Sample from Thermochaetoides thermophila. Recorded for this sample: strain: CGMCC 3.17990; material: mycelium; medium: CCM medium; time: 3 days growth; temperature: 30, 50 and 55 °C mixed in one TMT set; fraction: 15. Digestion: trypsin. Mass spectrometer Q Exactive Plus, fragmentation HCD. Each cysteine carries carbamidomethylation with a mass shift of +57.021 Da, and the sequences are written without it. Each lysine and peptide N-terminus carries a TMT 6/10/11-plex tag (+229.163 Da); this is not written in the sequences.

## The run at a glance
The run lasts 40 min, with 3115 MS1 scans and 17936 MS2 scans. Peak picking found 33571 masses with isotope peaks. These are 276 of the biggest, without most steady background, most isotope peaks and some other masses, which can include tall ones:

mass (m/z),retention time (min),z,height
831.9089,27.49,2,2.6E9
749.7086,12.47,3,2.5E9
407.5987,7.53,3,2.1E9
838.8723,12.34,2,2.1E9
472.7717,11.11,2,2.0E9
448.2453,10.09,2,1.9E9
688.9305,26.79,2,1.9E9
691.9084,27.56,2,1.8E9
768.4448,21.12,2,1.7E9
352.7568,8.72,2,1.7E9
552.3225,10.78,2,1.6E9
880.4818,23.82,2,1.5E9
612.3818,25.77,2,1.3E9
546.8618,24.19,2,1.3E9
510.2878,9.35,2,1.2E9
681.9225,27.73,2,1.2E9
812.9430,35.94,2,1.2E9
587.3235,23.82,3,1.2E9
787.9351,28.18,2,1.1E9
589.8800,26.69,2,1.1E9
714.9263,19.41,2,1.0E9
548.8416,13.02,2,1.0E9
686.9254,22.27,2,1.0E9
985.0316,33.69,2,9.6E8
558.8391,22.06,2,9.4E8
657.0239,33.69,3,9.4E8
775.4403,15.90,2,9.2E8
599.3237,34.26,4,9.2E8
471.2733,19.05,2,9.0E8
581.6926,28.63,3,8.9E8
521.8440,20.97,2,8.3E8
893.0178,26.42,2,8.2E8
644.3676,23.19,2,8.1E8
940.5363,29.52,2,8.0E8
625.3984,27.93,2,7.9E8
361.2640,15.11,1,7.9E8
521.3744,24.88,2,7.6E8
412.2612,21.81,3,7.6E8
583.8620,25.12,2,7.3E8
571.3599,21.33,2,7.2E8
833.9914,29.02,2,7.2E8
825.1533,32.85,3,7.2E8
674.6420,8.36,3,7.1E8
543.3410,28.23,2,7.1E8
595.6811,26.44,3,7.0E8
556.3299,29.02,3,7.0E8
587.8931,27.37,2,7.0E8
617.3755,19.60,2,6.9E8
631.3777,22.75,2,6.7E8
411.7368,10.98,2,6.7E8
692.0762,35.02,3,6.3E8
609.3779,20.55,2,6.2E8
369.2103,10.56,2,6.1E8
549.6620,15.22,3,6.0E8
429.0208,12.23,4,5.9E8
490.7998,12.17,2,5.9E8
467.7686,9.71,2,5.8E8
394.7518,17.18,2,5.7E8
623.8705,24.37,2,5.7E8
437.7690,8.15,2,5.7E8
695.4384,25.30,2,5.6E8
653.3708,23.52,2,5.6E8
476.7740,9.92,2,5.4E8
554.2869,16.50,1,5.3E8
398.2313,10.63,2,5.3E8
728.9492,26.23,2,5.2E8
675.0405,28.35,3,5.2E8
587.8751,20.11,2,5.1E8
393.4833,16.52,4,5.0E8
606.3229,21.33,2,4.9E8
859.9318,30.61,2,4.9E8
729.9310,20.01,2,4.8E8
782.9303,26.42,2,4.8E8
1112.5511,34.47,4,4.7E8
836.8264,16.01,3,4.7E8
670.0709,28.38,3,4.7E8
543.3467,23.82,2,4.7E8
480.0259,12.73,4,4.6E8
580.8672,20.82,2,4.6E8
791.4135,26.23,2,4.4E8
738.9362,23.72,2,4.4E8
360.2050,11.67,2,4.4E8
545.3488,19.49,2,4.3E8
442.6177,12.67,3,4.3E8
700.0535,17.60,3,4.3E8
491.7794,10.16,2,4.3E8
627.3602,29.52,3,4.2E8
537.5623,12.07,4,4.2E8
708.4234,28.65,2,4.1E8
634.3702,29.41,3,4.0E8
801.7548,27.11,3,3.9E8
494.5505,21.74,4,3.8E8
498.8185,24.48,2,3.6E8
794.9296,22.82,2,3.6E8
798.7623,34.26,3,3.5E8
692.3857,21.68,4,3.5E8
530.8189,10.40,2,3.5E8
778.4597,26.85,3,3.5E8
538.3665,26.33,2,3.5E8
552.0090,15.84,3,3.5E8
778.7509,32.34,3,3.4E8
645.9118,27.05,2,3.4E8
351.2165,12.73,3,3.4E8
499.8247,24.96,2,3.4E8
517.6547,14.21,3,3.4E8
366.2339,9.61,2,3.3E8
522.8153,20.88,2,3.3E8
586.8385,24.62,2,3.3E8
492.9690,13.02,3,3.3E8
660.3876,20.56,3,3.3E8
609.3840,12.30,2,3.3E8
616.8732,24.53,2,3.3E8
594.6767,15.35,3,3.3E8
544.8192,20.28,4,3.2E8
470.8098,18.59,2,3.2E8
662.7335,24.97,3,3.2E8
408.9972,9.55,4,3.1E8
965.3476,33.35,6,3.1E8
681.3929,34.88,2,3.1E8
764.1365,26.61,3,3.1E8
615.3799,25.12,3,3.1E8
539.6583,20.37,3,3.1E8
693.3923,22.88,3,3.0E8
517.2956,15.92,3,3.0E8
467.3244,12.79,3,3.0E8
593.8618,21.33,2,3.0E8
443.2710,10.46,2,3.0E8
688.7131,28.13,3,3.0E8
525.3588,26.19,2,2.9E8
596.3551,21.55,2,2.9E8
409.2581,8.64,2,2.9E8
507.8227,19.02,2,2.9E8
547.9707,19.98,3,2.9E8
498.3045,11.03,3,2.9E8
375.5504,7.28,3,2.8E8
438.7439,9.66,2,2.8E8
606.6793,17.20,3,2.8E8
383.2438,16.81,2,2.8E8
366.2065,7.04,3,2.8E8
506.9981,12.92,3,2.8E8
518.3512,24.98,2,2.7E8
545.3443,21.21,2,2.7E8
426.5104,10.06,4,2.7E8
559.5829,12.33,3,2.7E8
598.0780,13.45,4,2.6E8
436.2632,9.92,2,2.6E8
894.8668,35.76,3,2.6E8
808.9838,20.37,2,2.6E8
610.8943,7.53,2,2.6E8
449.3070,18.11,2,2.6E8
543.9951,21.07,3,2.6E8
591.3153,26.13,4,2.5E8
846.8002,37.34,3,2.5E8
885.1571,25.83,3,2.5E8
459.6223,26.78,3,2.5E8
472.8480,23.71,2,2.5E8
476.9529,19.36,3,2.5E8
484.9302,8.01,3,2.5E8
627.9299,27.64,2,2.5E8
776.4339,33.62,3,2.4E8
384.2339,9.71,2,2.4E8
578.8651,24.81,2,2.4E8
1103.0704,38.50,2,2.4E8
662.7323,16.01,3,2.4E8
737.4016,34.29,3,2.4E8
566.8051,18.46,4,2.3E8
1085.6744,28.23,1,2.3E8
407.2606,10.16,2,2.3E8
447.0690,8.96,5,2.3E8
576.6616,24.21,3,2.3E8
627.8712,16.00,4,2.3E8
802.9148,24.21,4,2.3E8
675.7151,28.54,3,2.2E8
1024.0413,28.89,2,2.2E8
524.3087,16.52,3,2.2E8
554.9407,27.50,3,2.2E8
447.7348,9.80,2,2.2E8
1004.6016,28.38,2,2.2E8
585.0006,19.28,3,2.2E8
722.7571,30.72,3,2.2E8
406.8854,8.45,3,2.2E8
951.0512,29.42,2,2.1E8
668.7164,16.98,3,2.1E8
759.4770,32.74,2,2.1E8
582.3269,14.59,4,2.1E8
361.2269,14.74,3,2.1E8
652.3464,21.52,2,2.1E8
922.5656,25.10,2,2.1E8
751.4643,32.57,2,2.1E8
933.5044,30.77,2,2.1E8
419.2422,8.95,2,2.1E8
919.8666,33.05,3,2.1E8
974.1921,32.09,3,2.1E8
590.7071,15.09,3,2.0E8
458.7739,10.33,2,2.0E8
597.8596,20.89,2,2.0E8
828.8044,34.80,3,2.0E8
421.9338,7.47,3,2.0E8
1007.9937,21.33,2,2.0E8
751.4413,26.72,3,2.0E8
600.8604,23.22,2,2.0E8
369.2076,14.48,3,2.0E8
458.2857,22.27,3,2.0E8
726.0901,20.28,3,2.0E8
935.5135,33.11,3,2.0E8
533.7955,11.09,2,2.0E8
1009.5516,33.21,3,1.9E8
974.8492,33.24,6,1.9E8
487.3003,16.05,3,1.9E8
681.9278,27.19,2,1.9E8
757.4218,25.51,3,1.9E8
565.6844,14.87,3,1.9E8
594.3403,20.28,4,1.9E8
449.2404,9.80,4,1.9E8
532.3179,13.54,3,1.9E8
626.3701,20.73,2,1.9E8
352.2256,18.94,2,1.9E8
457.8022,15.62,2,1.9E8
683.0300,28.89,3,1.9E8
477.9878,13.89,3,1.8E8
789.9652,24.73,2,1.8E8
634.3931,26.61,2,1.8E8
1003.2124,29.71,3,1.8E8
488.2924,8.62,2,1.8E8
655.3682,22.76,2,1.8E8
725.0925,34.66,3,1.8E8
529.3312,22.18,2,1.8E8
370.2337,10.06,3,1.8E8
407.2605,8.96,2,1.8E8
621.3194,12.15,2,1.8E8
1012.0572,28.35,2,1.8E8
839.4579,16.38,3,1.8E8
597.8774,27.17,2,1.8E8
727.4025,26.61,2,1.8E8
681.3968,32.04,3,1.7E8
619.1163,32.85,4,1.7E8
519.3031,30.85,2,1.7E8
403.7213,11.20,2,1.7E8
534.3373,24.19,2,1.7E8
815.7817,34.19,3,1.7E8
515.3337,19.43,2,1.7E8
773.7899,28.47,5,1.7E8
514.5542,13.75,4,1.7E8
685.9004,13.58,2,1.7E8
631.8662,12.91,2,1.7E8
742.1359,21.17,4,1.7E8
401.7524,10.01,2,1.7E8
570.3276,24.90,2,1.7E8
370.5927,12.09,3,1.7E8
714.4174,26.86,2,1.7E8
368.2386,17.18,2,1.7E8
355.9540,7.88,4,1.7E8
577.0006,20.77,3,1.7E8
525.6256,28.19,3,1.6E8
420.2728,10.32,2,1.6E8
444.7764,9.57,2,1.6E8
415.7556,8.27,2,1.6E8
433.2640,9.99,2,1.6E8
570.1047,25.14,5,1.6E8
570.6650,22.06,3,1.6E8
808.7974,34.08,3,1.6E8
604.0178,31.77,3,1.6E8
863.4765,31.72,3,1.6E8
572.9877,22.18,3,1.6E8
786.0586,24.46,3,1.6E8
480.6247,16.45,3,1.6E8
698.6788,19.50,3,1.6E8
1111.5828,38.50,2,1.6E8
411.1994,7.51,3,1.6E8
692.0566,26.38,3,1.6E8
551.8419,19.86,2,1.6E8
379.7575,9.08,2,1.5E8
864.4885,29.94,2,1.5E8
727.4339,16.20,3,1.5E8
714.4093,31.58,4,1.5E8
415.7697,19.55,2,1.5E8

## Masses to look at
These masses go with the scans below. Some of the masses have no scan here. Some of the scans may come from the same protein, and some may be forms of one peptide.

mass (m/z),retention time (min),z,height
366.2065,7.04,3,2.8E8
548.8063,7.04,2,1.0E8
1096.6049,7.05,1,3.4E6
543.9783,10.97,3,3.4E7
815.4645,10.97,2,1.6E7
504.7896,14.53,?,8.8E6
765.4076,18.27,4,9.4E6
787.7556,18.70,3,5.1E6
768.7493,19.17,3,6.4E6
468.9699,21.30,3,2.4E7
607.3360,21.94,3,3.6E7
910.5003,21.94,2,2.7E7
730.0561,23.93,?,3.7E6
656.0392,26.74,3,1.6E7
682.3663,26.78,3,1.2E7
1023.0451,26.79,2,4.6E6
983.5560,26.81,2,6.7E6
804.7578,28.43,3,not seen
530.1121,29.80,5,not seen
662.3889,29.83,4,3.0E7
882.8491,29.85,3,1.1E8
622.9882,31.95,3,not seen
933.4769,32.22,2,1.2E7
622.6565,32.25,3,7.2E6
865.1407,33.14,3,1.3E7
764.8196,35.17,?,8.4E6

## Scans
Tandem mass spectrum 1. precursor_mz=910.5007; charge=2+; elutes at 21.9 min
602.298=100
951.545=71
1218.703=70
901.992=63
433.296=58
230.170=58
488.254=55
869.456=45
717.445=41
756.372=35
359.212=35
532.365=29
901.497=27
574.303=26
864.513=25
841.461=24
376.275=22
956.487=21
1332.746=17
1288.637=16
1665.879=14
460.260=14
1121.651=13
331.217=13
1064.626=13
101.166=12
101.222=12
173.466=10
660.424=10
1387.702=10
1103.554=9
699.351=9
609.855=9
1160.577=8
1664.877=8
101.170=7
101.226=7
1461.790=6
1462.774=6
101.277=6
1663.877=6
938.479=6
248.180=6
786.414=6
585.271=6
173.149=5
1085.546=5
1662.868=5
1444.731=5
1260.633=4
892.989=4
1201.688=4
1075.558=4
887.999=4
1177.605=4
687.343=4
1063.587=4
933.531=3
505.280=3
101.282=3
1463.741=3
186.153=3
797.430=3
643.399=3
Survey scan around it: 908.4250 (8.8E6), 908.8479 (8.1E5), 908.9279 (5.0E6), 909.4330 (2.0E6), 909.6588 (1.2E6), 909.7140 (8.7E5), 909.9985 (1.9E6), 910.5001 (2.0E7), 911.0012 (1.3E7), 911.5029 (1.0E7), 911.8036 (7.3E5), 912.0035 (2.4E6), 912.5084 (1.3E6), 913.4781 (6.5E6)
Likeliest peptide: EENPGISFGQVGK (99%)
From: Non-histone chromosomal protein 6 (CTHT_0010300, G0S0K1, Chaetomium thermophilum)
Peak labels:
intact tag: 230.170
a(1): 331.217
b(1): 359.212
y(1): 376.275
y(2): 433.296
a(2): 460.260
b(2): 488.254
y(3): 532.365
a(3): 574.303
b(3)-17: 585.271
b(3): 602.298
y(10)^2+: 609.855
y(4)-17: 643.399
y(4): 660.424
b(4): 699.351
y(5): 717.445
b(5): 756.372
a(6): 841.461
y(6): 864.513
b(6): 869.456
prec-18^2+: 901.497
prec-17^2+: 901.992
y(7)-18: 933.531
b(7)-18: 938.479
y(7): 951.545
b(7): 956.487
y(8): 1064.626
a(8): 1075.558
b(8)-18: 1085.546
b(8): 1103.554
y(9): 1121.651
b(9): 1160.577
y(10): 1218.703
a(10): 1260.633
b(10): 1288.637
y(11): 1332.746
b(11): 1387.702
b(12): 1444.731
y(12): 1461.790

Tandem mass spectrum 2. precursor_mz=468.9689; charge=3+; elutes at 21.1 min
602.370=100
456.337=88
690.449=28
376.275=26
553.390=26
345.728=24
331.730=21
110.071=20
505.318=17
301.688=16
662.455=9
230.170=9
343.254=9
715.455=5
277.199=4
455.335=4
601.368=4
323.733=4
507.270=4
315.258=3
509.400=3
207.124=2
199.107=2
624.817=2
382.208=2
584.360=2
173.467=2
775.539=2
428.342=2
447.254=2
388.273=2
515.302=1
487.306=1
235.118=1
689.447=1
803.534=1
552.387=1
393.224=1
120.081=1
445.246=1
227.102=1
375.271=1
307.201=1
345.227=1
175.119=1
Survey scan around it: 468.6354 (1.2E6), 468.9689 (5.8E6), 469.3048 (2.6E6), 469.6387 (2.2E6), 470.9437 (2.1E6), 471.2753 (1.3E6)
Likeliest peptide: LLPHIPEK (99%)
From: Isoleucine--tRNA ligase, cytoplasmic (CTHT_0007350, G0RYN8, Chaetomium thermophilum)
Peak labels:
imm(H): 110.071
internal PE-28: 199.107
internal PH-28: 207.124
internal PE: 227.102
intact tag: 230.170
internal PH: 235.118
y(3)^2+: 301.688
a(1): 315.258
b(1): 343.254
b(4)^2+: 345.728
y(1): 376.275
a(2): 428.342
b(2): 456.337
y(2)-18: 487.306
y(2): 505.318
b(3): 553.390
y(3)-18: 584.360
y(3): 602.370
a(4): 662.455
b(4): 690.449
y(4): 715.455
a(5): 775.539
b(5): 803.534

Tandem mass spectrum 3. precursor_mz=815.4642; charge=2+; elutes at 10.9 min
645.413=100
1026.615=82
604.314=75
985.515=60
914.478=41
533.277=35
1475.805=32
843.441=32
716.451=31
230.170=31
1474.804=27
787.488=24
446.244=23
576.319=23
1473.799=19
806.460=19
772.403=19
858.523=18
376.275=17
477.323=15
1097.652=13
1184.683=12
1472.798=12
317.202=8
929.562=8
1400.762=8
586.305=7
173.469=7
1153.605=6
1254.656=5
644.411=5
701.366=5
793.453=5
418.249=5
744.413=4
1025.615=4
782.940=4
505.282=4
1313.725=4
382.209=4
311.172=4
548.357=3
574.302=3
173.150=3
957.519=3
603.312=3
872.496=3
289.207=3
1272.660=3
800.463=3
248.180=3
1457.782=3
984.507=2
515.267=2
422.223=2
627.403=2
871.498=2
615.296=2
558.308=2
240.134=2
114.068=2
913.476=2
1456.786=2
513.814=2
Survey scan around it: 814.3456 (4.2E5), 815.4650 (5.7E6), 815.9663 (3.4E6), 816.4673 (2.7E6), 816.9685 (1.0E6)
Likeliest peptide: SESAPAAAAPATK (99%)
From: Histone H1 (CTHT_0017090, G0S2F9, Chaetomium thermophilum)
Peak labels:
intact tag: 230.170
internal APA: 240.134
a(1): 289.207
internal APAA: 311.172
b(1): 317.202
y(1): 376.275
internal PAAAA: 382.209
a(2): 418.249
b(2): 446.244
y(2): 477.323
a(3): 505.282
y(9)^2+: 513.814
b(3)-18: 515.267
b(3): 533.277
y(3): 548.357
a(4): 576.319
b(4)-18: 586.305
b(4): 604.314
y(4)-18: 627.403
y(4): 645.413
b(5): 701.366
y(5): 716.451
a(6): 744.413
b(6): 772.403
y(6): 787.488
prec-18^2+: 806.460
b(7): 843.441
y(7): 858.523
b(8): 914.478
y(8): 929.562
a(9): 957.519
b(9): 985.515
y(9): 1026.615
y(10): 1097.652
b(11): 1153.605
y(11): 1184.683
b(12): 1254.656
y(12): 1313.725

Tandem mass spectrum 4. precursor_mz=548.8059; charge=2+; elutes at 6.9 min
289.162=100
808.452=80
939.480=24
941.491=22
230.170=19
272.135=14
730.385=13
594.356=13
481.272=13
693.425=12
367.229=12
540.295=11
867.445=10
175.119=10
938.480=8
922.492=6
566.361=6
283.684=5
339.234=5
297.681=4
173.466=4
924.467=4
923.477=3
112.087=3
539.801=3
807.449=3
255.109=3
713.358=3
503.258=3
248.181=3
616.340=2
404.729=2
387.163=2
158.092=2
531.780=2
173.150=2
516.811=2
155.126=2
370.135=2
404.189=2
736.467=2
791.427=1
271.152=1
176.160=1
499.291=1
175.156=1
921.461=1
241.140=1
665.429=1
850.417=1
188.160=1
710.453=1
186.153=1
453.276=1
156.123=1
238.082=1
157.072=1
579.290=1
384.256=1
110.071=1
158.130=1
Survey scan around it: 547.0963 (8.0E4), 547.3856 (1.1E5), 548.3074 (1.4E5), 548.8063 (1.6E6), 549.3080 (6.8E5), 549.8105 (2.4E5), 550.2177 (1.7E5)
Likeliest peptide: HNIVDNR (99%)
From: Septin-like protein (CTHT_0032480, G0S572, Chaetomium thermophilum)
Peak labels:
imm(H): 110.071
imm(R-17): 112.087
y(1)-17: 158.092
y(1): 175.119
intact tag: 230.170
y(2)-18: 271.152
y(2)-17: 272.135
y(2): 289.162
a(1): 339.234
b(1): 367.229
y(3)-17: 387.163
y(3): 404.189
b(5)^2+: 404.729
a(2): 453.276
b(2): 481.272
y(4): 503.258
prec-18^2+: 539.801
prec-17^2+: 540.295
a(3): 566.361
b(3): 594.356
y(5): 616.340
a(4): 665.429
b(4): 693.425
y(6)-17: 713.358
y(6): 730.385
b(5)-17: 791.427
b(5): 808.452
b(6): 922.492

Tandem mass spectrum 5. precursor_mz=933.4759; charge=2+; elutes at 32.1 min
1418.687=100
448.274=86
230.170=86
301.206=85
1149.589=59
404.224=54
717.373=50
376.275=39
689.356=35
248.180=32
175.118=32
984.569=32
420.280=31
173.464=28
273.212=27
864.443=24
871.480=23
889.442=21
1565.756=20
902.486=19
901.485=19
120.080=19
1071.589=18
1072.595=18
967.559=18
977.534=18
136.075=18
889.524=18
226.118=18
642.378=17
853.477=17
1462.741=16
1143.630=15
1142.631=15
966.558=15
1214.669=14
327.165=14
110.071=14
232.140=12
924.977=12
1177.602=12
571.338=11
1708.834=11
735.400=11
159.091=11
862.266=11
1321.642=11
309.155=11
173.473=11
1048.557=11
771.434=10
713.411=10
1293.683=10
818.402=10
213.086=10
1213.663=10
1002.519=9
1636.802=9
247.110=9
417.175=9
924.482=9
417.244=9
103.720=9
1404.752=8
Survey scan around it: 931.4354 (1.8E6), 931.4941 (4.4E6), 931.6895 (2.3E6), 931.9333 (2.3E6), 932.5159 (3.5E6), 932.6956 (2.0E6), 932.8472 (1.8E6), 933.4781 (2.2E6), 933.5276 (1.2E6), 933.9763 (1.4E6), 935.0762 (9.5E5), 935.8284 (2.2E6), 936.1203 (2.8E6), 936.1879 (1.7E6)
Likeliest peptide: AFPGDFIAEGLDQTR (90%)
From: Isoleucine--tRNA ligase, cytoplasmic (CTHT_0007350, G0RYN8, Chaetomium thermophilum)
Peak labels:
imm(F): 120.080
y(1): 175.118
intact tag: 230.170
a(1): 273.212
b(1): 301.206
y(3): 404.224
internal FPGD: 417.175
a(2): 420.280
b(2): 448.274
y(6): 689.356
b(5): 717.373
y(7): 818.402
b(6): 864.443
y(8): 889.442
prec-18^2+: 924.482
prec-18^2+ M+1: 924.977
b(7): 977.534
y(9): 1002.519
b(8): 1048.557
y(10): 1149.589
b(9): 1177.602
y(12): 1321.642
y(13): 1418.687
b(12): 1462.741
y(14): 1565.756

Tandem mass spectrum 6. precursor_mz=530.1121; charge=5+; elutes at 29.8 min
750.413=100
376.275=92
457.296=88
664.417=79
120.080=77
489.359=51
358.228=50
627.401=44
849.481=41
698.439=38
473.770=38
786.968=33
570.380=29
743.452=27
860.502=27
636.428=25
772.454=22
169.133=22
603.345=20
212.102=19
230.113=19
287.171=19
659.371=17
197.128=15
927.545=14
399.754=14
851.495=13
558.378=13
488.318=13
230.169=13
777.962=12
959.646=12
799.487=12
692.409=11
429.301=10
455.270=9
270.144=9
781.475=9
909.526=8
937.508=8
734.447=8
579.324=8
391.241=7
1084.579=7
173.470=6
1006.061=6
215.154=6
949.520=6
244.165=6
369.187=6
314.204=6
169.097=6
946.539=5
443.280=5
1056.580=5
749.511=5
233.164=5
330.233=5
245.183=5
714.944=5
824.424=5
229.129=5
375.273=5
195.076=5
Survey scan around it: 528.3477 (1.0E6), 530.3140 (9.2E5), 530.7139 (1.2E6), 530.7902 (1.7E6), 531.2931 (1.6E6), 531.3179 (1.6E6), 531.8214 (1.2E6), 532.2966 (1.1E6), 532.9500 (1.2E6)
Likeliest peptide: QVLGATQFSGTPDRPILFLK (99%)
From: Glutaminase-like protein (CTHT_0062180, G0SE26, Chaetomium thermophilum)
Peak labels:
imm(F): 120.080
internal TQ-18: 212.102
internal TQ: 230.113
intact tag: 230.169
y(2)^2+: 245.183
a(1): 330.233
b(1): 358.228
internal PDR: 369.187
y(1): 376.275
a(2): 429.301
y(9)^3+: 443.280
b(2): 457.296
y(2): 489.359
y(7)^2+: 558.378
b(3): 570.380
internal PDRPI: 579.324
b(4): 627.401
y(3): 636.428
y(9)^2+: 664.417
internal PDRPIL: 692.409
b(5): 698.439
y(10)^2+: 714.944
y(11)-18^2+: 734.447
y(11)^2+: 743.452
y(4): 749.511
y(12)-18^2+: 777.962
b(6)-18: 781.475
y(12)^2+: 786.968
b(6): 799.487
y(13)-18^2+: 851.495
y(13)^2+: 860.502
b(7)-18: 909.526
b(7): 927.545
b(16)^2+: 949.520
y(6): 959.646
b(17)^2+: 1006.061

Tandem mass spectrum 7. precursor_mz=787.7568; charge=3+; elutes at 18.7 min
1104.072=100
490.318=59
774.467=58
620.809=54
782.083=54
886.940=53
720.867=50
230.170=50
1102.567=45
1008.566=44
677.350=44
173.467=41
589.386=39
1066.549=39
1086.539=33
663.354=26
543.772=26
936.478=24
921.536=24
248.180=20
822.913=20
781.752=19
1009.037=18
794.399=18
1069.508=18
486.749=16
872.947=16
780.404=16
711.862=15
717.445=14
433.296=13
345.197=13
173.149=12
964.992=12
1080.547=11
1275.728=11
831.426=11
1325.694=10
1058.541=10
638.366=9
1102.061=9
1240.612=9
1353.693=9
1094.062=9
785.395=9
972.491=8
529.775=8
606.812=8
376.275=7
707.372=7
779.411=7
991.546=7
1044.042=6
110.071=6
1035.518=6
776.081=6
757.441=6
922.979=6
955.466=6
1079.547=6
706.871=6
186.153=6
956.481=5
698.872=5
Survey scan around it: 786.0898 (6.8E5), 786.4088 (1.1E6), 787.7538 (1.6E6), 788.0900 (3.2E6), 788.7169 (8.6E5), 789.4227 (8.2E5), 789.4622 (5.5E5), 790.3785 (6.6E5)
Likeliest peptide: not identified

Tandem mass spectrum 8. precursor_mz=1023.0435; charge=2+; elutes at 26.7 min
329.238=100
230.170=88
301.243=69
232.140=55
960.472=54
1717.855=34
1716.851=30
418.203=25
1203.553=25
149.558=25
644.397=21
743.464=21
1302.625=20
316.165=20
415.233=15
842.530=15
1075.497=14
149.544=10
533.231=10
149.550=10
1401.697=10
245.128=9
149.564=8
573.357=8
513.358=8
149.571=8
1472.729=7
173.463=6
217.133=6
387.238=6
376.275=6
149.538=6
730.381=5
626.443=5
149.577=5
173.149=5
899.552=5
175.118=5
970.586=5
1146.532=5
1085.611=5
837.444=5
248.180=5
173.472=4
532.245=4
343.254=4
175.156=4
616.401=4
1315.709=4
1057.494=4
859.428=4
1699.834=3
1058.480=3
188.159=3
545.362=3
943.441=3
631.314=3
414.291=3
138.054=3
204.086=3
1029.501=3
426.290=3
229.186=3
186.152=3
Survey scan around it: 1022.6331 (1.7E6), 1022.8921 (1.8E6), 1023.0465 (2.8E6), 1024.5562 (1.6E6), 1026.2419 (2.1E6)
Likeliest peptide: VPFAVVGAN(deam)TEVVNADGR (99%)
From: Septin-like protein (CTHT_0032480, G0S572, Chaetomium thermophilum)
Peak labels:
y(1): 175.118
internal PF-28: 217.133
intact tag: 230.170
y(2): 232.140
internal PF: 245.128
a(1): 301.243
internal PFA: 316.165
b(1): 329.238
internal PFAV: 415.233
y(4): 418.203
b(2): 426.290
y(5): 532.245
a(3): 545.362
b(3): 573.357
a(4): 616.401
y(6): 631.314
b(4): 644.397
y(7): 730.381
b(5): 743.464
b(6): 842.530
y(8): 859.428
b(7): 899.552
y(9)-17: 943.441
y(9): 960.472
b(8): 970.586
y(10)-18: 1057.494
y(10)-17: 1058.480
y(10): 1075.497
b(9): 1085.611
y(11): 1146.532
y(12): 1203.553
y(13): 1302.625
b(11): 1315.709
y(14): 1401.697
y(15): 1472.729
y(17)-17: 1699.834
y(17): 1716.851
y(17) M+1: 1717.855

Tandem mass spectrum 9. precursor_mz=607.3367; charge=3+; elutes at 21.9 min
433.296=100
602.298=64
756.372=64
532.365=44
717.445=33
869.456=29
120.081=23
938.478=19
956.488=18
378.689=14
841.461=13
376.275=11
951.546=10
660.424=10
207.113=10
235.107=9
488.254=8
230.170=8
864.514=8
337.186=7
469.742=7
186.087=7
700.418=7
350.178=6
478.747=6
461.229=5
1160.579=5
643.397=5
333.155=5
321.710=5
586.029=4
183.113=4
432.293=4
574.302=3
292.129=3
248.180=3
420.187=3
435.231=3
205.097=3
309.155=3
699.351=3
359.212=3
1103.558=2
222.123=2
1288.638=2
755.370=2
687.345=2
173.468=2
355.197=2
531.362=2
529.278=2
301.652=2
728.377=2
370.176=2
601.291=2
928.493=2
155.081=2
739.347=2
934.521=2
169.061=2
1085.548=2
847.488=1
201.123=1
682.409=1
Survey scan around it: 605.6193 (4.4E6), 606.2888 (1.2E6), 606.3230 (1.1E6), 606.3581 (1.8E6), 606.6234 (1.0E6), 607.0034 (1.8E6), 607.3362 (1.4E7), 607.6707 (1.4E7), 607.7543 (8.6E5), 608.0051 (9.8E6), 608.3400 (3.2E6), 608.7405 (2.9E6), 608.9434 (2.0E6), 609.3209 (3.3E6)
The same neutral mass as scan 1, in a different charge state and at about the same time. Recurring here: that scan's b(10), y(1), y(2), y(3), y(4), y(5), y(6) and y(7).
Likeliest peptide: EENPGISFGQVGK (99%)
From: Non-histone chromosomal protein 6 (CTHT_0010300, G0S0K1, Chaetomium thermophilum)
Peak labels:
imm(F): 120.081
internal PG: 155.081
internal IS-18: 183.113
internal GQ: 186.087
internal IS: 201.123
internal FG: 205.097
internal SF-28: 207.113
intact tag: 230.170
internal SF: 235.107
internal SFG: 292.129
internal FGQ: 333.155
internal PGIS: 355.197
b(1): 359.212
y(1): 376.275
internal SFGQ: 420.187
y(2): 433.296
b(2): 488.254
y(3): 532.365
a(3): 574.302
b(3): 602.298
y(4)-17: 643.397
y(4): 660.424
b(4): 699.351
y(5)-17: 700.418
y(5): 717.445
a(5): 728.377
b(5)-17: 739.347
b(5): 756.372
a(6): 841.461
y(6)-17: 847.488
y(6): 864.514
b(6): 869.456
a(7): 928.493
y(7)-17: 934.521
b(7)-18: 938.478
y(7): 951.546
b(7): 956.488
b(8)-18: 1085.548
b(8): 1103.558
b(9): 1160.579
b(10): 1288.638

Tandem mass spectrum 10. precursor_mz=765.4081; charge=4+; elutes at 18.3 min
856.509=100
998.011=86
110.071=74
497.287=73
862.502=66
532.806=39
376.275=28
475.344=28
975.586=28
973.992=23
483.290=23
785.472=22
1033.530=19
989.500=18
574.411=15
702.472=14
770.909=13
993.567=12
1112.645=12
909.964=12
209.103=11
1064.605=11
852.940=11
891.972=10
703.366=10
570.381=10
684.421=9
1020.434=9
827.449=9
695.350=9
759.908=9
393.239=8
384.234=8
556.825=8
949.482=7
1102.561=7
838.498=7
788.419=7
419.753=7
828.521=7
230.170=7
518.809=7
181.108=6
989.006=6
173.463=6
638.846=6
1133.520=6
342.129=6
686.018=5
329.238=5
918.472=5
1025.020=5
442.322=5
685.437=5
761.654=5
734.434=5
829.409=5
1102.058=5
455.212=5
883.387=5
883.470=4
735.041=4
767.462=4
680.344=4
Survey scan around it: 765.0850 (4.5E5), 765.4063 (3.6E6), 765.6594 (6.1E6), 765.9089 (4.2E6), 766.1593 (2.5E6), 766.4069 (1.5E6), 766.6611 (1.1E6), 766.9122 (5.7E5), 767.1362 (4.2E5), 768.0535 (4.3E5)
Likeliest peptide: VLQNTAHAPDELGENQHICQVVK (99%)
From: Eukaryotic translation initiation factor eIF1a-like protein (CTHT_0037070, G0S7P5, Chaetomium thermophilum)
Peak labels:
imm(H): 110.071
internal AH-28: 181.108
internal AH: 209.103
intact tag: 230.170
b(1): 329.238
internal PDE: 342.129
y(1): 376.275
b(2): 442.322
internal PDEL: 455.212
y(2): 475.344
b(7)^2+: 497.287
b(8)^2+: 532.806
y(7)^2+: 556.825
b(3): 570.381
y(3): 574.411
b(10)^2+: 638.846
b(4): 684.421
b(17)^3+: 695.350
y(4): 702.472
b(11)^2+: 703.366
y(17)^3+: 735.041
b(12)^2+: 759.908
b(5)-18: 767.462
y(11)^2+: 770.909
b(5): 785.472
b(13)^2+: 788.419
y(12)^2+: 827.449
b(6)-18: 838.498
b(14)^2+: 852.940
b(6): 856.509
y(5): 862.502
y(13)^2+: 891.972
b(15)^2+: 909.964
y(14)^2+: 949.482
b(16)^2+: 973.992
y(6): 975.586
y(15)-18^2+: 989.006
y(15)-17^2+: 989.500
b(7): 993.567
y(15)^2+: 998.011
y(16)-17^2+: 1025.020
y(16)^2+: 1033.530
b(8): 1064.605
y(17)^2+: 1102.058
y(17)^2+ M+1: 1102.561
y(7): 1112.645

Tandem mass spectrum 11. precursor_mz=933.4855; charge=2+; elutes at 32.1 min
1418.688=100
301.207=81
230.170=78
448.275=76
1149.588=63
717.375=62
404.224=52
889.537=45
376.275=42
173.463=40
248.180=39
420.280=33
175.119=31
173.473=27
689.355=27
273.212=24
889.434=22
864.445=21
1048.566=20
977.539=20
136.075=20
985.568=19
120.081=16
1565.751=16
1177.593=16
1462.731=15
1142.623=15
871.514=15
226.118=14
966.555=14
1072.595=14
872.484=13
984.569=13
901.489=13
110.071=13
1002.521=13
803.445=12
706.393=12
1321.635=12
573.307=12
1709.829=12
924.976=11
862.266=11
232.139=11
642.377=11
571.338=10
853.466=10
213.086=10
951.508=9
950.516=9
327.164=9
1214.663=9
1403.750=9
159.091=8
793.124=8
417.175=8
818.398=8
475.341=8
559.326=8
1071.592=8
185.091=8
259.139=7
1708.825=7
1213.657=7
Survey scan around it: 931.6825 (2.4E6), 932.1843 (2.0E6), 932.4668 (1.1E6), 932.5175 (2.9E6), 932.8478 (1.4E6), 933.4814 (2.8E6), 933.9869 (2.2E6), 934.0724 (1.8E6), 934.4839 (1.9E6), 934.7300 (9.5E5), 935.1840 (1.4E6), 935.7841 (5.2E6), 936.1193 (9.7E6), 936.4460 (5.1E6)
Same precursor as scan 5 and at about the same time. The peaks in common include that scan's y(6), y(7), y(8), y(9), y(10), y(12), y(13) and y(14).
Likeliest peptide: AFPGDFIAEGLDQTR (99%)
From: Isoleucine--tRNA ligase, cytoplasmic (CTHT_0007350, G0RYN8, Chaetomium thermophilum)
Peak labels:
imm(F): 120.081
y(1): 175.119
intact tag: 230.170
y(2)-17: 259.139
a(1): 273.212
b(1): 301.207
y(3): 404.224
internal FPGD: 417.175
a(2): 420.280
b(2): 448.275
y(6): 689.355
b(5): 717.375
y(7): 818.398
b(6): 864.445
y(8): 889.434
prec-17^2+: 924.976
y(9): 1002.521
b(8): 1048.566
y(10): 1149.588
y(12): 1321.635
y(13): 1418.688
b(12): 1462.731
y(14): 1565.751

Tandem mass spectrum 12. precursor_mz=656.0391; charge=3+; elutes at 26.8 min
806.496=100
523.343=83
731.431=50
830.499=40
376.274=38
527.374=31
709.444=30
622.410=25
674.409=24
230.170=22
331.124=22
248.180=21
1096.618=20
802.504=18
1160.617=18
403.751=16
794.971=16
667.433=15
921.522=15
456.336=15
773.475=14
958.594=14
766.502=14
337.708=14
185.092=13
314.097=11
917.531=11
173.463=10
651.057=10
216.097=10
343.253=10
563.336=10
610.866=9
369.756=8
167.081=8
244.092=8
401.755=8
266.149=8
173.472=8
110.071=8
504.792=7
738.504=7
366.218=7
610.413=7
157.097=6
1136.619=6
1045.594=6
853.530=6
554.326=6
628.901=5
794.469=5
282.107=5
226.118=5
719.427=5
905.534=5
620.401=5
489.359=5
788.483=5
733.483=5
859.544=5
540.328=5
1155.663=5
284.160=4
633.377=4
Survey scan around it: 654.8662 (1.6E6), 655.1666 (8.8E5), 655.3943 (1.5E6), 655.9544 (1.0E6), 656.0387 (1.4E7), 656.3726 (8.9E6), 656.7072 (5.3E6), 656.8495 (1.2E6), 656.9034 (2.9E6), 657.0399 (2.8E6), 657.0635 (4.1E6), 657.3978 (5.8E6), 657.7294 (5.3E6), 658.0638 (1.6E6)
Likeliest peptide: LLAM(ox)GVSQDPSVFK (99%)
From: Septin-like protein (CTHT_0032480, G0S572, Chaetomium thermophilum)
Peak labels:
internal GV: 157.097
internal PS-18: 167.081
internal PS: 185.092
internal SQ: 216.097
intact tag: 230.170
internal QD: 244.092
internal PSV-18: 266.149
internal PSV: 284.160
internal SQD: 331.124
b(1): 343.253
y(1): 376.274
y(5)^2+: 403.751
b(2): 456.336
y(2): 523.343
b(3): 527.374
b(4)-64: 610.413
y(3): 622.410
b(5)-64: 667.433
b(4): 674.409
y(4): 709.444
b(5): 731.431
b(6)-64: 766.502
y(5)-18: 788.483
a(6): 802.504
y(5): 806.496
b(6): 830.499
b(7)-64: 853.530
b(7): 917.531
y(6): 921.522
b(8): 1045.594
b(9)-64: 1096.618
y(8): 1136.619
b(9): 1160.617

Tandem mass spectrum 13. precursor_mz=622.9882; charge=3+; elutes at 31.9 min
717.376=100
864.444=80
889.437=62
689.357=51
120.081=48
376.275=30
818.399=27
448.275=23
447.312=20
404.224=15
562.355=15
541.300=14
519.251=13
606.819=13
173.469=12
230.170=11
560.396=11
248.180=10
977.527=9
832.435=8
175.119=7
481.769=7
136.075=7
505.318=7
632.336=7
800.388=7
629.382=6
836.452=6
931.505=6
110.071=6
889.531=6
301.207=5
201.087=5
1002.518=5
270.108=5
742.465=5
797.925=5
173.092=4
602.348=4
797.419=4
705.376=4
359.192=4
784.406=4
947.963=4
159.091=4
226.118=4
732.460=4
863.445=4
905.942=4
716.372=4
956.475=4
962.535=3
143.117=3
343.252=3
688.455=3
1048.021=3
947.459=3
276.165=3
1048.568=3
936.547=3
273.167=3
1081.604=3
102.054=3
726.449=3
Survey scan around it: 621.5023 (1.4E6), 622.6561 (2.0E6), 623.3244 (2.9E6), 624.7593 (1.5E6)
Likeliest peptide: AFPGDFIAEGLDQTR picked at isotope +1 (99%)
From: Isoleucine--tRNA ligase, cytoplasmic (CTHT_0007350, G0RYN8, Chaetomium thermophilum)
Peak labels:
imm(E): 102.054
imm(F): 120.081
internal AE-28: 173.092
y(1): 175.119
internal AE: 201.087
intact tag: 230.170
internal PGD: 270.108
y(2): 276.165
b(1): 301.207
y(3): 404.224
b(2): 448.275
y(4): 519.251
b(4): 602.348
y(5): 632.336
y(6): 689.357
b(5): 717.376
y(7)-18: 800.388
y(7): 818.399
a(6): 836.452
b(6): 864.444
y(8): 889.437
b(7): 977.527
y(9): 1002.518
b(8): 1048.568

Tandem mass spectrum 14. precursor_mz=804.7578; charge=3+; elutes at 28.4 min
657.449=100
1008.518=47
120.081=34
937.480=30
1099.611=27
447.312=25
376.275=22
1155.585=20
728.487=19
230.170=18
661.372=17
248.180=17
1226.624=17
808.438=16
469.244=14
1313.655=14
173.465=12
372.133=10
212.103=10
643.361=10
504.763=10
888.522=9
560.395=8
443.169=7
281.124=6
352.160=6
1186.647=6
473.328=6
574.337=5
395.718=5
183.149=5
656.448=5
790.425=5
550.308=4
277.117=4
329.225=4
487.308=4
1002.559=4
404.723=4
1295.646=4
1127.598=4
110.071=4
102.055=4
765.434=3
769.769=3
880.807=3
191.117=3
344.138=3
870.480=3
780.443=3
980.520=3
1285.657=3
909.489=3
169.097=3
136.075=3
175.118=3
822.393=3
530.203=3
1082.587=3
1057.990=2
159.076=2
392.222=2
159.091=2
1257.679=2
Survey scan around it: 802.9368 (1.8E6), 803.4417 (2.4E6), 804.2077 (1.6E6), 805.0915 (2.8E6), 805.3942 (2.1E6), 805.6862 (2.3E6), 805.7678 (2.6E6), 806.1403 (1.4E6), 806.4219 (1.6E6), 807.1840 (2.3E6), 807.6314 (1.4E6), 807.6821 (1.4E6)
Likeliest peptide: VSASSFEAFASPNCAPLAK (99%)
From: asparaginase (CTHT_0061320, G0SFA1, Chaetomium thermophilum)
Peak labels:
imm(E): 102.055
imm(F): 120.081
internal SA: 159.076
internal AP: 169.097
internal PN: 212.103
intact tag: 230.170
internal FE: 277.117
y(4)^2+: 329.225
internal PNC: 372.133
y(1): 376.275
internal PNCA: 443.169
y(2): 447.312
b(3): 487.308
y(8)^2+: 550.308
y(3): 560.395
b(4): 574.337
b(5)-18: 643.361
y(4): 657.449
b(5): 661.372
y(5): 728.487
a(6): 780.443
b(6)-18: 790.425
b(6): 808.438
y(6): 888.522
a(7): 909.489
b(7): 937.480
a(8): 980.520
y(7): 1002.559
b(8): 1008.518
y(8)-17: 1082.587
y(8): 1099.611
a(9): 1127.598
b(9): 1155.585
y(9): 1186.647
b(10): 1226.624
y(10): 1257.679
a(11): 1285.657
b(11)-18: 1295.646
b(11): 1313.655

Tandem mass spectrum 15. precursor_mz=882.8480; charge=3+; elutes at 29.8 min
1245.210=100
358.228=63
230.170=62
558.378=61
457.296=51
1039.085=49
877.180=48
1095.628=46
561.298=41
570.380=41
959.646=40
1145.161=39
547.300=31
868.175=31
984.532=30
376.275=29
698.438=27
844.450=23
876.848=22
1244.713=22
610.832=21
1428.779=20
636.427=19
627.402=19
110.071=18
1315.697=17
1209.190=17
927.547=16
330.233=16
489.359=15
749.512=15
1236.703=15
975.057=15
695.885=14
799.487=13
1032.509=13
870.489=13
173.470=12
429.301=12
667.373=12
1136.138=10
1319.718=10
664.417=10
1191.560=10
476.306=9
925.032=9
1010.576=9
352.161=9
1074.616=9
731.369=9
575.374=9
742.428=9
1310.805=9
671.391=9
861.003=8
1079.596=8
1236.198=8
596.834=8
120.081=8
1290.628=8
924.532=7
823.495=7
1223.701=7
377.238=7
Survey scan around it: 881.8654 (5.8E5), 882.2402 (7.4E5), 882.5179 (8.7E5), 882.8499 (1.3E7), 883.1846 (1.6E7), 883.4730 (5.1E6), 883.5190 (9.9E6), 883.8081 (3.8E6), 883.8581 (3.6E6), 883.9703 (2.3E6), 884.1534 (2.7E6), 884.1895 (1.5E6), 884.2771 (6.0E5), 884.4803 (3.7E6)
Same neutral mass as scan 6, at another charge and at about the same time. The peaks in common include scan 6's b(7), y(1), y(2), y(3), y(4), y(6), y(7)^2+ and y(9)^2+.
Likeliest peptide: QVLGATQFSGTPDRPILFLK (99%)
From: Glutaminase-like protein (CTHT_0062180, G0SE26, Chaetomium thermophilum)
Peak labels:
imm(F): 120.081
intact tag: 230.170
a(1): 330.233
b(1): 358.228
y(1): 376.275
a(2): 429.301
b(2): 457.296
y(2): 489.359
y(7)^2+: 558.378
b(3): 570.380
b(4): 627.402
y(3): 636.427
y(9)^2+: 664.417
b(5): 698.438
y(4): 749.512
b(6): 799.487
b(14)^2+: 844.450
prec-18^3+: 876.848
prec-17^3+: 877.180
y(14)^2+: 924.532
y(14)^2+ M+1: 925.032
b(7): 927.547
y(6): 959.646
y(15)^2+: 975.057
y(16)^2+: 1010.576
y(17)^2+: 1039.085
b(8): 1074.616
b(18)^2+: 1079.596
y(18)^2+: 1095.628
b(19)^2+: 1136.138
y(19)^2+: 1145.161
y(9)-17: 1310.805
b(11): 1319.718
Likely also present: ALQEAQNHVLGLINQQESLASR [z=3] - b(4) 671.391, b(5) 742.428, b(6) 870.489, b(7) 984.532, y(9) 1032.509, y(12) 1315.697, y(13) 1428.779

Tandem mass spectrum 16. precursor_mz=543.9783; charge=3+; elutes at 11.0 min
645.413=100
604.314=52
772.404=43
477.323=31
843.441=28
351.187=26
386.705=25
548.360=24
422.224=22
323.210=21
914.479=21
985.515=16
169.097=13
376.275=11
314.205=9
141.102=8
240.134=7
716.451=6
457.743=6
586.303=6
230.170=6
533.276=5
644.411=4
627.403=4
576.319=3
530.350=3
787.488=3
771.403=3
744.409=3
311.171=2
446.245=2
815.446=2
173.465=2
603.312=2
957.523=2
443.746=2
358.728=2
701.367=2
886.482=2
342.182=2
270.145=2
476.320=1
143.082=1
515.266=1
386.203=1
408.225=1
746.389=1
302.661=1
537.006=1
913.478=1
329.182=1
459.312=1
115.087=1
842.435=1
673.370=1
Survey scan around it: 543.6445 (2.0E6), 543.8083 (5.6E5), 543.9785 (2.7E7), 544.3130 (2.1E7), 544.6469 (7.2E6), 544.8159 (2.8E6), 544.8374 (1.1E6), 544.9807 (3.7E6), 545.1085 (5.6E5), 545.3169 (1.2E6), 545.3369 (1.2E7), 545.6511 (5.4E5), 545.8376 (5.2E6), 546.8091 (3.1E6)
The same neutral mass as scan 3, at another charge and at about the same time. The peaks in common include scan 3's b(8), b(9), y(1), y(2), y(3), y(4), y(5) and y(6).
Likeliest peptide: SESAPAAAAPATK (99%)
From: Histone H1 (CTHT_0017090, G0S2F9, Chaetomium thermophilum)
Peak labels:
internal AA-28: 115.087
internal AP-28: 141.102
internal AA: 143.082
internal AP: 169.097
intact tag: 230.170
internal APA: 240.134
internal PAT: 270.145
internal APAA: 311.171
y(4)-18^2+: 314.205
y(4)^2+: 323.210
y(5)^2+: 358.728
y(1): 376.275
b(2): 446.245
y(2)-18: 459.312
y(2): 477.323
b(3)-18: 515.266
y(3)-18: 530.350
b(3): 533.276
y(3): 548.360
a(4): 576.319
b(4)-18: 586.303
b(4): 604.314
y(4)-18: 627.403
y(4): 645.413
a(5): 673.370
b(5): 701.367
y(5): 716.451
a(6): 744.409
b(6): 772.404
y(6): 787.488
a(7): 815.446
b(7): 843.441
a(8): 886.482
b(8): 914.479
a(9): 957.523
b(9): 985.515

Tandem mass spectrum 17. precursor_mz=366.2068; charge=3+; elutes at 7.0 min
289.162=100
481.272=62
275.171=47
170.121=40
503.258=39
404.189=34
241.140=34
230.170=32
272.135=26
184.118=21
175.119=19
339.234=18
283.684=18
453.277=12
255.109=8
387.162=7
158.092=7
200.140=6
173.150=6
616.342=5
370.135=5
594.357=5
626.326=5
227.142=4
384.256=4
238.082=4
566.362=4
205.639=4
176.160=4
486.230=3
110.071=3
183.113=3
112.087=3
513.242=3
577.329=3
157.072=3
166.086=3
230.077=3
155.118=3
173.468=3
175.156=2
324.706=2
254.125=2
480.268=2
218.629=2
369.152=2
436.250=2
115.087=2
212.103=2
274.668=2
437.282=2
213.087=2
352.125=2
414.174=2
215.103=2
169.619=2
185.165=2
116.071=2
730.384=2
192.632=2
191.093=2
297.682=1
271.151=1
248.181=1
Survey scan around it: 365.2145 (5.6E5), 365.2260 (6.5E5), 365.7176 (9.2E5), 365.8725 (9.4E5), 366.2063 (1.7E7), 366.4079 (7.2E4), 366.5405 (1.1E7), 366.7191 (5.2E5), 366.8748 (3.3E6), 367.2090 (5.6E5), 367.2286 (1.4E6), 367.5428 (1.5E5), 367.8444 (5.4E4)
Same neutral mass as scan 4, at another charge and at about the same time. Shared peaks include scan 4's b(2), b(3), y(1), y(2), y(3), y(4), y(5) and y(6).
Likeliest peptide: HNIVDNR (99%)
From: Septin-like protein (CTHT_0032480, G0S572, Chaetomium thermophilum)
Peak labels:
imm(H): 110.071
imm(R-17): 112.087
y(1)-17: 158.092
y(1): 175.119
b(1)^2+: 184.118
internal VD: 215.103
internal DN: 230.077
intact tag: 230.170
b(2)^2+: 241.140
y(2)-18: 271.151
y(2)-17: 272.135
y(2): 289.162
b(3)^2+: 297.682
a(1): 339.234
y(3)-17: 387.162
y(3): 404.189
a(2): 453.277
b(2): 481.272
y(4)-17: 486.230
y(4): 503.258
a(3): 566.362
b(3)-17: 577.329
b(3): 594.357
y(5): 616.342
y(6): 730.384

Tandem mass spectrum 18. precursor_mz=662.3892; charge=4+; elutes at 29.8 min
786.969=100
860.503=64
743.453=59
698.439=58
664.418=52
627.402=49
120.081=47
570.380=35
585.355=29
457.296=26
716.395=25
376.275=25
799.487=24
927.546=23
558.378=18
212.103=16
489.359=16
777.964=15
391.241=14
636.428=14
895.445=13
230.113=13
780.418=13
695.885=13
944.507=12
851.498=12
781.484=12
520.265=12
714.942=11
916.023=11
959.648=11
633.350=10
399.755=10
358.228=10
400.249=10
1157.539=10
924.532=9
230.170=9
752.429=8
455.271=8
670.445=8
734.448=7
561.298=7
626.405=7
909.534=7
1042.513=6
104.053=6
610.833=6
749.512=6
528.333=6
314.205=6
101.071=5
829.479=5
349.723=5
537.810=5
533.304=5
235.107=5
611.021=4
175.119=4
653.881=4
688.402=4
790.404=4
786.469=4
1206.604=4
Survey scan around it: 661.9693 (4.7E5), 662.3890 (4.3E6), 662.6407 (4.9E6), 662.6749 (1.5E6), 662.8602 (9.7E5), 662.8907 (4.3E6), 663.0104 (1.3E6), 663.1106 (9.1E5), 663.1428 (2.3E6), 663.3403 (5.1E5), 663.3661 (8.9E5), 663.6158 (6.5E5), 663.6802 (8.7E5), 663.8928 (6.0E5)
Same neutral mass as scan 6, in a different charge state and at about the same time. Recurring here: that scan's y(4), y(6), y(7)^2+, y(9)^2+, y(10)^2+, y(11)^2+, y(12)^2+ and y(13)^2+.
Likeliest peptide: QVLGATQFSGTPDRPILFLK (99%)
From: Glutaminase-like protein (CTHT_0062180, G0SE26, Chaetomium thermophilum)
Peak labels:
imm(Q): 101.071
imm(F): 120.081
internal TQ-18: 212.103
internal TQ: 230.113
intact tag: 230.170
internal FS: 235.107
b(1): 358.228
y(1): 376.275
b(2): 457.296
y(2): 489.359
y(7)^2+: 558.378
b(3): 570.380
b(4): 627.402
y(3): 636.428
y(9)^2+: 664.418
a(5): 670.445
b(5): 698.439
y(10)^2+: 714.942
y(11)-18^2+: 734.448
y(11)^2+: 743.453
y(4): 749.512
y(12)-18^2+: 777.964
b(6)-18: 781.484
y(12)^2+: 786.969
b(6): 799.487
y(13)-18^2+: 851.498
y(13)^2+: 860.503
b(7)-18: 909.534
y(14)-17^2+: 916.023
y(14)^2+: 924.532
b(7): 927.546
y(6): 959.648

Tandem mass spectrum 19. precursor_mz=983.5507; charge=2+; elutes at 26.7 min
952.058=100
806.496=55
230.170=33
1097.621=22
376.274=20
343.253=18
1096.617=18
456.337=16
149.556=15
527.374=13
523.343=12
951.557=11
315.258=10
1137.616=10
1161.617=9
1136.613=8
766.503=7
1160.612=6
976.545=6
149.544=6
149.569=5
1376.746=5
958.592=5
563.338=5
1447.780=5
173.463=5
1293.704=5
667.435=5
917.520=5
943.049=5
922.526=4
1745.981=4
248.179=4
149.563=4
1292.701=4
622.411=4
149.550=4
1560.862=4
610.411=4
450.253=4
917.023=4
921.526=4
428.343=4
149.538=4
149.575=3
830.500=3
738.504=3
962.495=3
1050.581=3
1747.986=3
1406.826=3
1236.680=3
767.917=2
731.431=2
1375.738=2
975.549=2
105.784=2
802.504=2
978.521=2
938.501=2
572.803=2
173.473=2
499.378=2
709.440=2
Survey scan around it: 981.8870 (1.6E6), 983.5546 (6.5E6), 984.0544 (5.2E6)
The same neutral mass as scan 12, at another charge and at about the same time. Recurring here: scan 12's b(9), y(1), y(2), y(3), y(4), y(5), y(6) and y(8).
Likeliest peptide: LLAM(ox)GVSQDPSVFK (90%)
From: Septin-like protein (CTHT_0032480, G0S572, Chaetomium thermophilum)
Peak labels:
intact tag: 230.170
a(1): 315.258
b(1): 343.253
y(1): 376.274
a(2): 428.343
b(2): 456.337
a(3): 499.378
y(2): 523.343
b(3): 527.374
b(4)-64: 610.411
y(3): 622.411
b(5)-64: 667.435
y(4): 709.440
b(5): 731.431
b(6)-64: 766.503
a(6): 802.504
y(5): 806.496
b(6): 830.500
y(6): 921.526
prec-64^2+: 951.557
b(9)-64: 1096.617
b(9)-64 M+1: 1097.621
y(8): 1136.613
y(8) M+1: 1137.616
b(9): 1160.612
b(9) M+1: 1161.617
y(10): 1292.701
y(10) M+1: 1293.704
y(11)-64: 1375.738

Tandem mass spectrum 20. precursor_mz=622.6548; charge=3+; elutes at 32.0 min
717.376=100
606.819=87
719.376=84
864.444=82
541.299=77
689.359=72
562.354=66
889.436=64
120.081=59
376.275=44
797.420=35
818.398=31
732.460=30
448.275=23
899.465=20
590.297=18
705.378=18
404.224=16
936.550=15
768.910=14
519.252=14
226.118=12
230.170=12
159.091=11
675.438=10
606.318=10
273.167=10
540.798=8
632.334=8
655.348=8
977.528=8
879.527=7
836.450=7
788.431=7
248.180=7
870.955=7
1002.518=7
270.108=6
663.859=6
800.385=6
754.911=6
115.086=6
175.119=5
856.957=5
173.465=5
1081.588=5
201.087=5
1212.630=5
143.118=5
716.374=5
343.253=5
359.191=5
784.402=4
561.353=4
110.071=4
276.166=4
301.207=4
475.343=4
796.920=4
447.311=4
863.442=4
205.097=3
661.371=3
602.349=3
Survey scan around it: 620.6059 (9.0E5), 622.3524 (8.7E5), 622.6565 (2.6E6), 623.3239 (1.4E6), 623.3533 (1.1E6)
Same neutral mass as scan 5, at another charge and at about the same time. The peaks in common include scan 5's b(6), b(7), y(1), y(3), y(6), y(7), y(8) and y(9).
Likeliest peptide: AFPGDFIAEGLDQTR (99%)
From: Isoleucine--tRNA ligase, cytoplasmic (CTHT_0007350, G0RYN8, Chaetomium thermophilum)
Peak labels:
imm(F): 120.081
y(1): 175.119
internal AE: 201.087
intact tag: 230.170
internal PGD: 270.108
y(2): 276.166
b(1): 301.207
y(3): 404.224
b(2): 448.275
y(4): 519.252
b(4): 602.349
y(5): 632.334
y(6): 689.359
b(5): 717.376
y(7)-18: 800.385
y(7): 818.398
a(6): 836.450
b(6): 864.444
y(8): 889.436
b(7): 977.528
y(9): 1002.518

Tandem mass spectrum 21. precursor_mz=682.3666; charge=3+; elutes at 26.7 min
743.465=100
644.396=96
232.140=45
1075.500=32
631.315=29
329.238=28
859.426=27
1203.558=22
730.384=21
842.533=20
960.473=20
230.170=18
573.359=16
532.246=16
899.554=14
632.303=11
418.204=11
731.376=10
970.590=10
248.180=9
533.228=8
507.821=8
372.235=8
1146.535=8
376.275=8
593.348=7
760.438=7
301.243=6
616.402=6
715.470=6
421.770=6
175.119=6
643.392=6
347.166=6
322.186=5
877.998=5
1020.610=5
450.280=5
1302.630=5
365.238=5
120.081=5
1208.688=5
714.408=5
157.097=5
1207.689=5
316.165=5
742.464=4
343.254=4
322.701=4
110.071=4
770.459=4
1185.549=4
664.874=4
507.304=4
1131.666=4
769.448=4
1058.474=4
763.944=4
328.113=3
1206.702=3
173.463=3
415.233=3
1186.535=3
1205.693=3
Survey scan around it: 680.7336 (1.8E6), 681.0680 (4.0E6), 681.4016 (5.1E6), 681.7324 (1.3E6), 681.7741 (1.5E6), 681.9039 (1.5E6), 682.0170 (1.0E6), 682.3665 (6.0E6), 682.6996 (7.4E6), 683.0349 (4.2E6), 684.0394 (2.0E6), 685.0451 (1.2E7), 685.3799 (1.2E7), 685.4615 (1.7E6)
Same neutral mass as scan 8, in a different charge state and at about the same time. The peaks in common include that scan's y(6), y(7), y(8), y(9), y(10), y(11), y(12) and y(13).
Likeliest peptide: VPFAVVGAN(deam)TEVVNADGR (99%)
From: Septin-like protein (CTHT_0032480, G0S572, Chaetomium thermophilum)
Peak labels:
imm(F): 120.081
internal VG: 157.097
y(1): 175.119
intact tag: 230.170
y(2): 232.140
a(1): 301.243
y(6)^2+: 316.165
b(1): 329.238
y(3): 347.166
internal PFAV: 415.233
y(4): 418.204
y(5): 532.246
b(3): 573.359
a(4): 616.402
y(6): 631.315
b(4): 644.396
a(5): 715.470
y(7): 730.384
b(5): 743.465
b(6): 842.533
y(8): 859.426
b(7): 899.554
y(9): 960.473
b(8): 970.590
y(10)-17: 1058.474
y(10): 1075.500
y(11): 1146.535
y(12)-18: 1185.549
y(12)-17: 1186.535
y(12): 1203.558
y(13): 1302.630

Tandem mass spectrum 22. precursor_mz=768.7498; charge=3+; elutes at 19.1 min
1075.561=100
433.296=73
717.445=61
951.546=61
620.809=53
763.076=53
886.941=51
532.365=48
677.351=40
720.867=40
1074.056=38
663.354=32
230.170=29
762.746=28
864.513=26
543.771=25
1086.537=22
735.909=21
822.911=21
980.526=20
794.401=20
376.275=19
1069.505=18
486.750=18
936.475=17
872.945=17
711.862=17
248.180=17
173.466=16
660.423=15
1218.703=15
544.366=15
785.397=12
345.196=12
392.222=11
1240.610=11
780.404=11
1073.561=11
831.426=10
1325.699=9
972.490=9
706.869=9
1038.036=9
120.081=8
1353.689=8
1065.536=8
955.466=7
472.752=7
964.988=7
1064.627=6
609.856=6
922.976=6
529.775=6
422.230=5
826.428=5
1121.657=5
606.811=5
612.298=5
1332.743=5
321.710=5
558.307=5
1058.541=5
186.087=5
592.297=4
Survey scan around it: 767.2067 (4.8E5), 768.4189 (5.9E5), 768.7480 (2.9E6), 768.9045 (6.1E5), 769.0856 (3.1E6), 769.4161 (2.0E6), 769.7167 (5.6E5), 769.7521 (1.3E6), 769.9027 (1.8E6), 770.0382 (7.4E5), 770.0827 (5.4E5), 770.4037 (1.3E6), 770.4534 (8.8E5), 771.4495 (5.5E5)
Against scan 9, this peptide measures about 484.24 Da heavier. The peaks in common include scan 9's y(1), y(2), y(3), y(4), y(5), y(6) and y(7). Shifted by that mass: scan 9's b(2) to 972.490 (b(6) here), b(3) to 1086.537 (b(7) here), b(5) to 1240.610 (b(9) here), b(6) to 1353.689 (b(10) here).
Likeliest peptide: DNVREENPGISFGQVGK (99%)
From: Non-histone chromosomal protein 6 (CTHT_0010300, G0S0K1, Chaetomium thermophilum)
Peak labels:
imm(F): 120.081
internal GQ: 186.087
intact tag: 230.170
b(1): 345.196
y(1): 376.275
b(5)^2+: 422.230
y(2): 433.296
b(6)^2+: 486.750
y(3): 532.365
b(7)^2+: 543.771
b(3): 558.307
b(8)^2+: 592.297
y(10)^2+: 609.856
b(9)-17^2+: 612.298
b(9)^2+: 620.809
y(4): 660.423
b(10)^2+: 677.351
b(11)-18^2+: 711.862
y(5): 717.445
b(11)^2+: 720.867
prec-18^3+: 762.746
prec-17^3+: 763.076
b(12)-18^2+: 785.397
b(12)^2+: 794.401
b(13)^2+: 822.911
b(5)-17: 826.428
y(6): 864.513
b(14)^2+: 886.941
b(15)^2+: 936.475
y(7): 951.546
b(6)-17: 955.466
b(16)^2+: 964.988
b(6): 972.490
y(16)^2+: 980.526
a(7): 1058.541
y(8): 1064.627
b(7)-17: 1069.505
b(7): 1086.537
y(9): 1121.657
y(10): 1218.703
b(9): 1240.610
a(10): 1325.699
y(11): 1332.743
b(10): 1353.689

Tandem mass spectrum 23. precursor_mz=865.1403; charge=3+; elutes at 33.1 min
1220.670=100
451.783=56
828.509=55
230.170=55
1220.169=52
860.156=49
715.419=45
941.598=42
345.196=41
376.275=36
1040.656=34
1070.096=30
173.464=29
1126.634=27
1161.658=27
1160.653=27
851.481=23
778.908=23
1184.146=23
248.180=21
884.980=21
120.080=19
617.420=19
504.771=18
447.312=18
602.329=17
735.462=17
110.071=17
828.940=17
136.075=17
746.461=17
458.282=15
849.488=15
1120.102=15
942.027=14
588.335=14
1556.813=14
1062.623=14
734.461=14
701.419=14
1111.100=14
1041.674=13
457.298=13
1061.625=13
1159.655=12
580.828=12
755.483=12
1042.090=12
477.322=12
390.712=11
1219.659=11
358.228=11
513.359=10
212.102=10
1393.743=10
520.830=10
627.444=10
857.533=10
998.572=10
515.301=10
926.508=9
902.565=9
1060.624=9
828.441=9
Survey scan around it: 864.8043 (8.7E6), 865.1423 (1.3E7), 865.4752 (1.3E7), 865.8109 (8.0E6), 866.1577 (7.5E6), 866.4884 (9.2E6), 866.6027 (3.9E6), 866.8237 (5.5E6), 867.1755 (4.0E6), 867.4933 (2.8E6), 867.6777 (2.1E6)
Likeliest peptide: GLILETFGMGNAPGGVDGSLTK picked at isotope +1 (85%)
From: asparaginase (CTHT_0061320, G0SFA1, Chaetomium thermophilum)
Peak labels:
imm(F): 120.080
intact tag: 230.170
y(1): 376.275
y(2): 477.322
b(3): 513.359
y(5): 734.461
y(5) M+1: 735.462
b(5): 755.483
y(6): 849.488
b(8): 1060.624
b(8) M+1: 1061.625
b(8) M+2: 1062.623
y(10): 1159.655
y(10) M+1: 1160.653
y(10) M+2: 1161.658

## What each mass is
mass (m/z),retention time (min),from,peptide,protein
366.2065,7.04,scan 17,HNIVDNR,Septin-like protein (G0S572)
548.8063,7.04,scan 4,HNIVDNR,Septin-like protein (G0S572)
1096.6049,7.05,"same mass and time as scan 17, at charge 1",HNIVDNR,Septin-like protein (G0S572)
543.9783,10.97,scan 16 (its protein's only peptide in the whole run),SESAPAAAAPATK,Histone H1 (G0S2F9) (rests on one peptide)
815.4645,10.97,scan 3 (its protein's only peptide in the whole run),SESAPAAAAPATK,Histone H1 (G0S2F9) (rests on one peptide)
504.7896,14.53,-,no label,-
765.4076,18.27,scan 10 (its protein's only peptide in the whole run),VLQNTAHAPDELGENQHICQVVK,Eukaryotic translation initiation factor eIF1a-like protein (G0S7P5) (rests on one peptide)
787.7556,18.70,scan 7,no label,-
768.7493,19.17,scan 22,DNVREENPGISFGQVGK,Non-histone chromosomal protein 6 (G0S0K1)
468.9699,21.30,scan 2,LLPHIPEK,"Isoleucine--tRNA ligase, cytoplasmic (G0RYN8)"
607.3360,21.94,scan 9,EENPGISFGQVGK,Non-histone chromosomal protein 6 (G0S0K1)
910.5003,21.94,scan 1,EENPGISFGQVGK,Non-histone chromosomal protein 6 (G0S0K1)
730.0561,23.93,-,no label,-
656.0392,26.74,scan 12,LLAM(ox)GVSQDPSVFK,Septin-like protein (G0S572)
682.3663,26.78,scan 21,VPFAVVGAN(deam)TEVVNADGR,Septin-like protein (G0S572)
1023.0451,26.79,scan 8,VPFAVVGAN(deam)TEVVNADGR,Septin-like protein (G0S572)
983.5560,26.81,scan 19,LLAM(ox)GVSQDPSVFK,Septin-like protein (G0S572)
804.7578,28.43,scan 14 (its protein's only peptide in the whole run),VSASSFEAFASPNCAPLAK,asparaginase (G0SFA1) (rests on one peptide)
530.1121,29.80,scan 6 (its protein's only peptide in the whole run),QVLGATQFSGTPDRPILFLK,Glutaminase-like protein (G0SE26) (rests on one peptide)
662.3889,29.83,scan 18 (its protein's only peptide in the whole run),QVLGATQFSGTPDRPILFLK,Glutaminase-like protein (G0SE26) (rests on one peptide)
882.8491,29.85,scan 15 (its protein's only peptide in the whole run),QVLGATQFSGTPDRPILFLK,Glutaminase-like protein (G0SE26) (rests on one peptide)
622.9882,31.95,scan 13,AFPGDFIAEGLDQTR picked at isotope +1,"Isoleucine--tRNA ligase, cytoplasmic (G0RYN8)"
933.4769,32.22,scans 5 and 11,AFPGDFIAEGLDQTR,"Isoleucine--tRNA ligase, cytoplasmic (G0RYN8)"
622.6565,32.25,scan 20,AFPGDFIAEGLDQTR,"Isoleucine--tRNA ligase, cytoplasmic (G0RYN8)"
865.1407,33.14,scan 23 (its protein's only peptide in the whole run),GLILETFGMGNAPGGVDGSLTK picked at isotope +1,asparaginase (G0SFA1) (rests on one peptide)
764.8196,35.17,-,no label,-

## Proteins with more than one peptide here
- Scans 1, 9 and 22: 2 peptides of Non-histone chromosomal protein 6 (CTHT_0010300, G0S0K1, Chaetomium thermophilum). These scans cover residues 41-57 of its 104 residues.
- Scans 2, 5, 11, 13 and 20: 2 peptides of Isoleucine--tRNA ligase, cytoplasmic (CTHT_0007350, G0RYN8, Chaetomium thermophilum). These scans cover residues 549-563 and 782-789 of its 2313 residues.
- Scans 4, 8, 12, 17, 19 and 21: 3 peptides of Septin-like protein (CTHT_0032480, G0S572, Chaetomium thermophilum). These scans cover residues 310-316, 405-422 and 476-489 of its 580 residues.
- Scans 14 and 23: 2 peptides of asparaginase (CTHT_0061320, G0SFA1, Chaetomium thermophilum). These scans cover residues 207-225 and 283-304 of its 593 residues.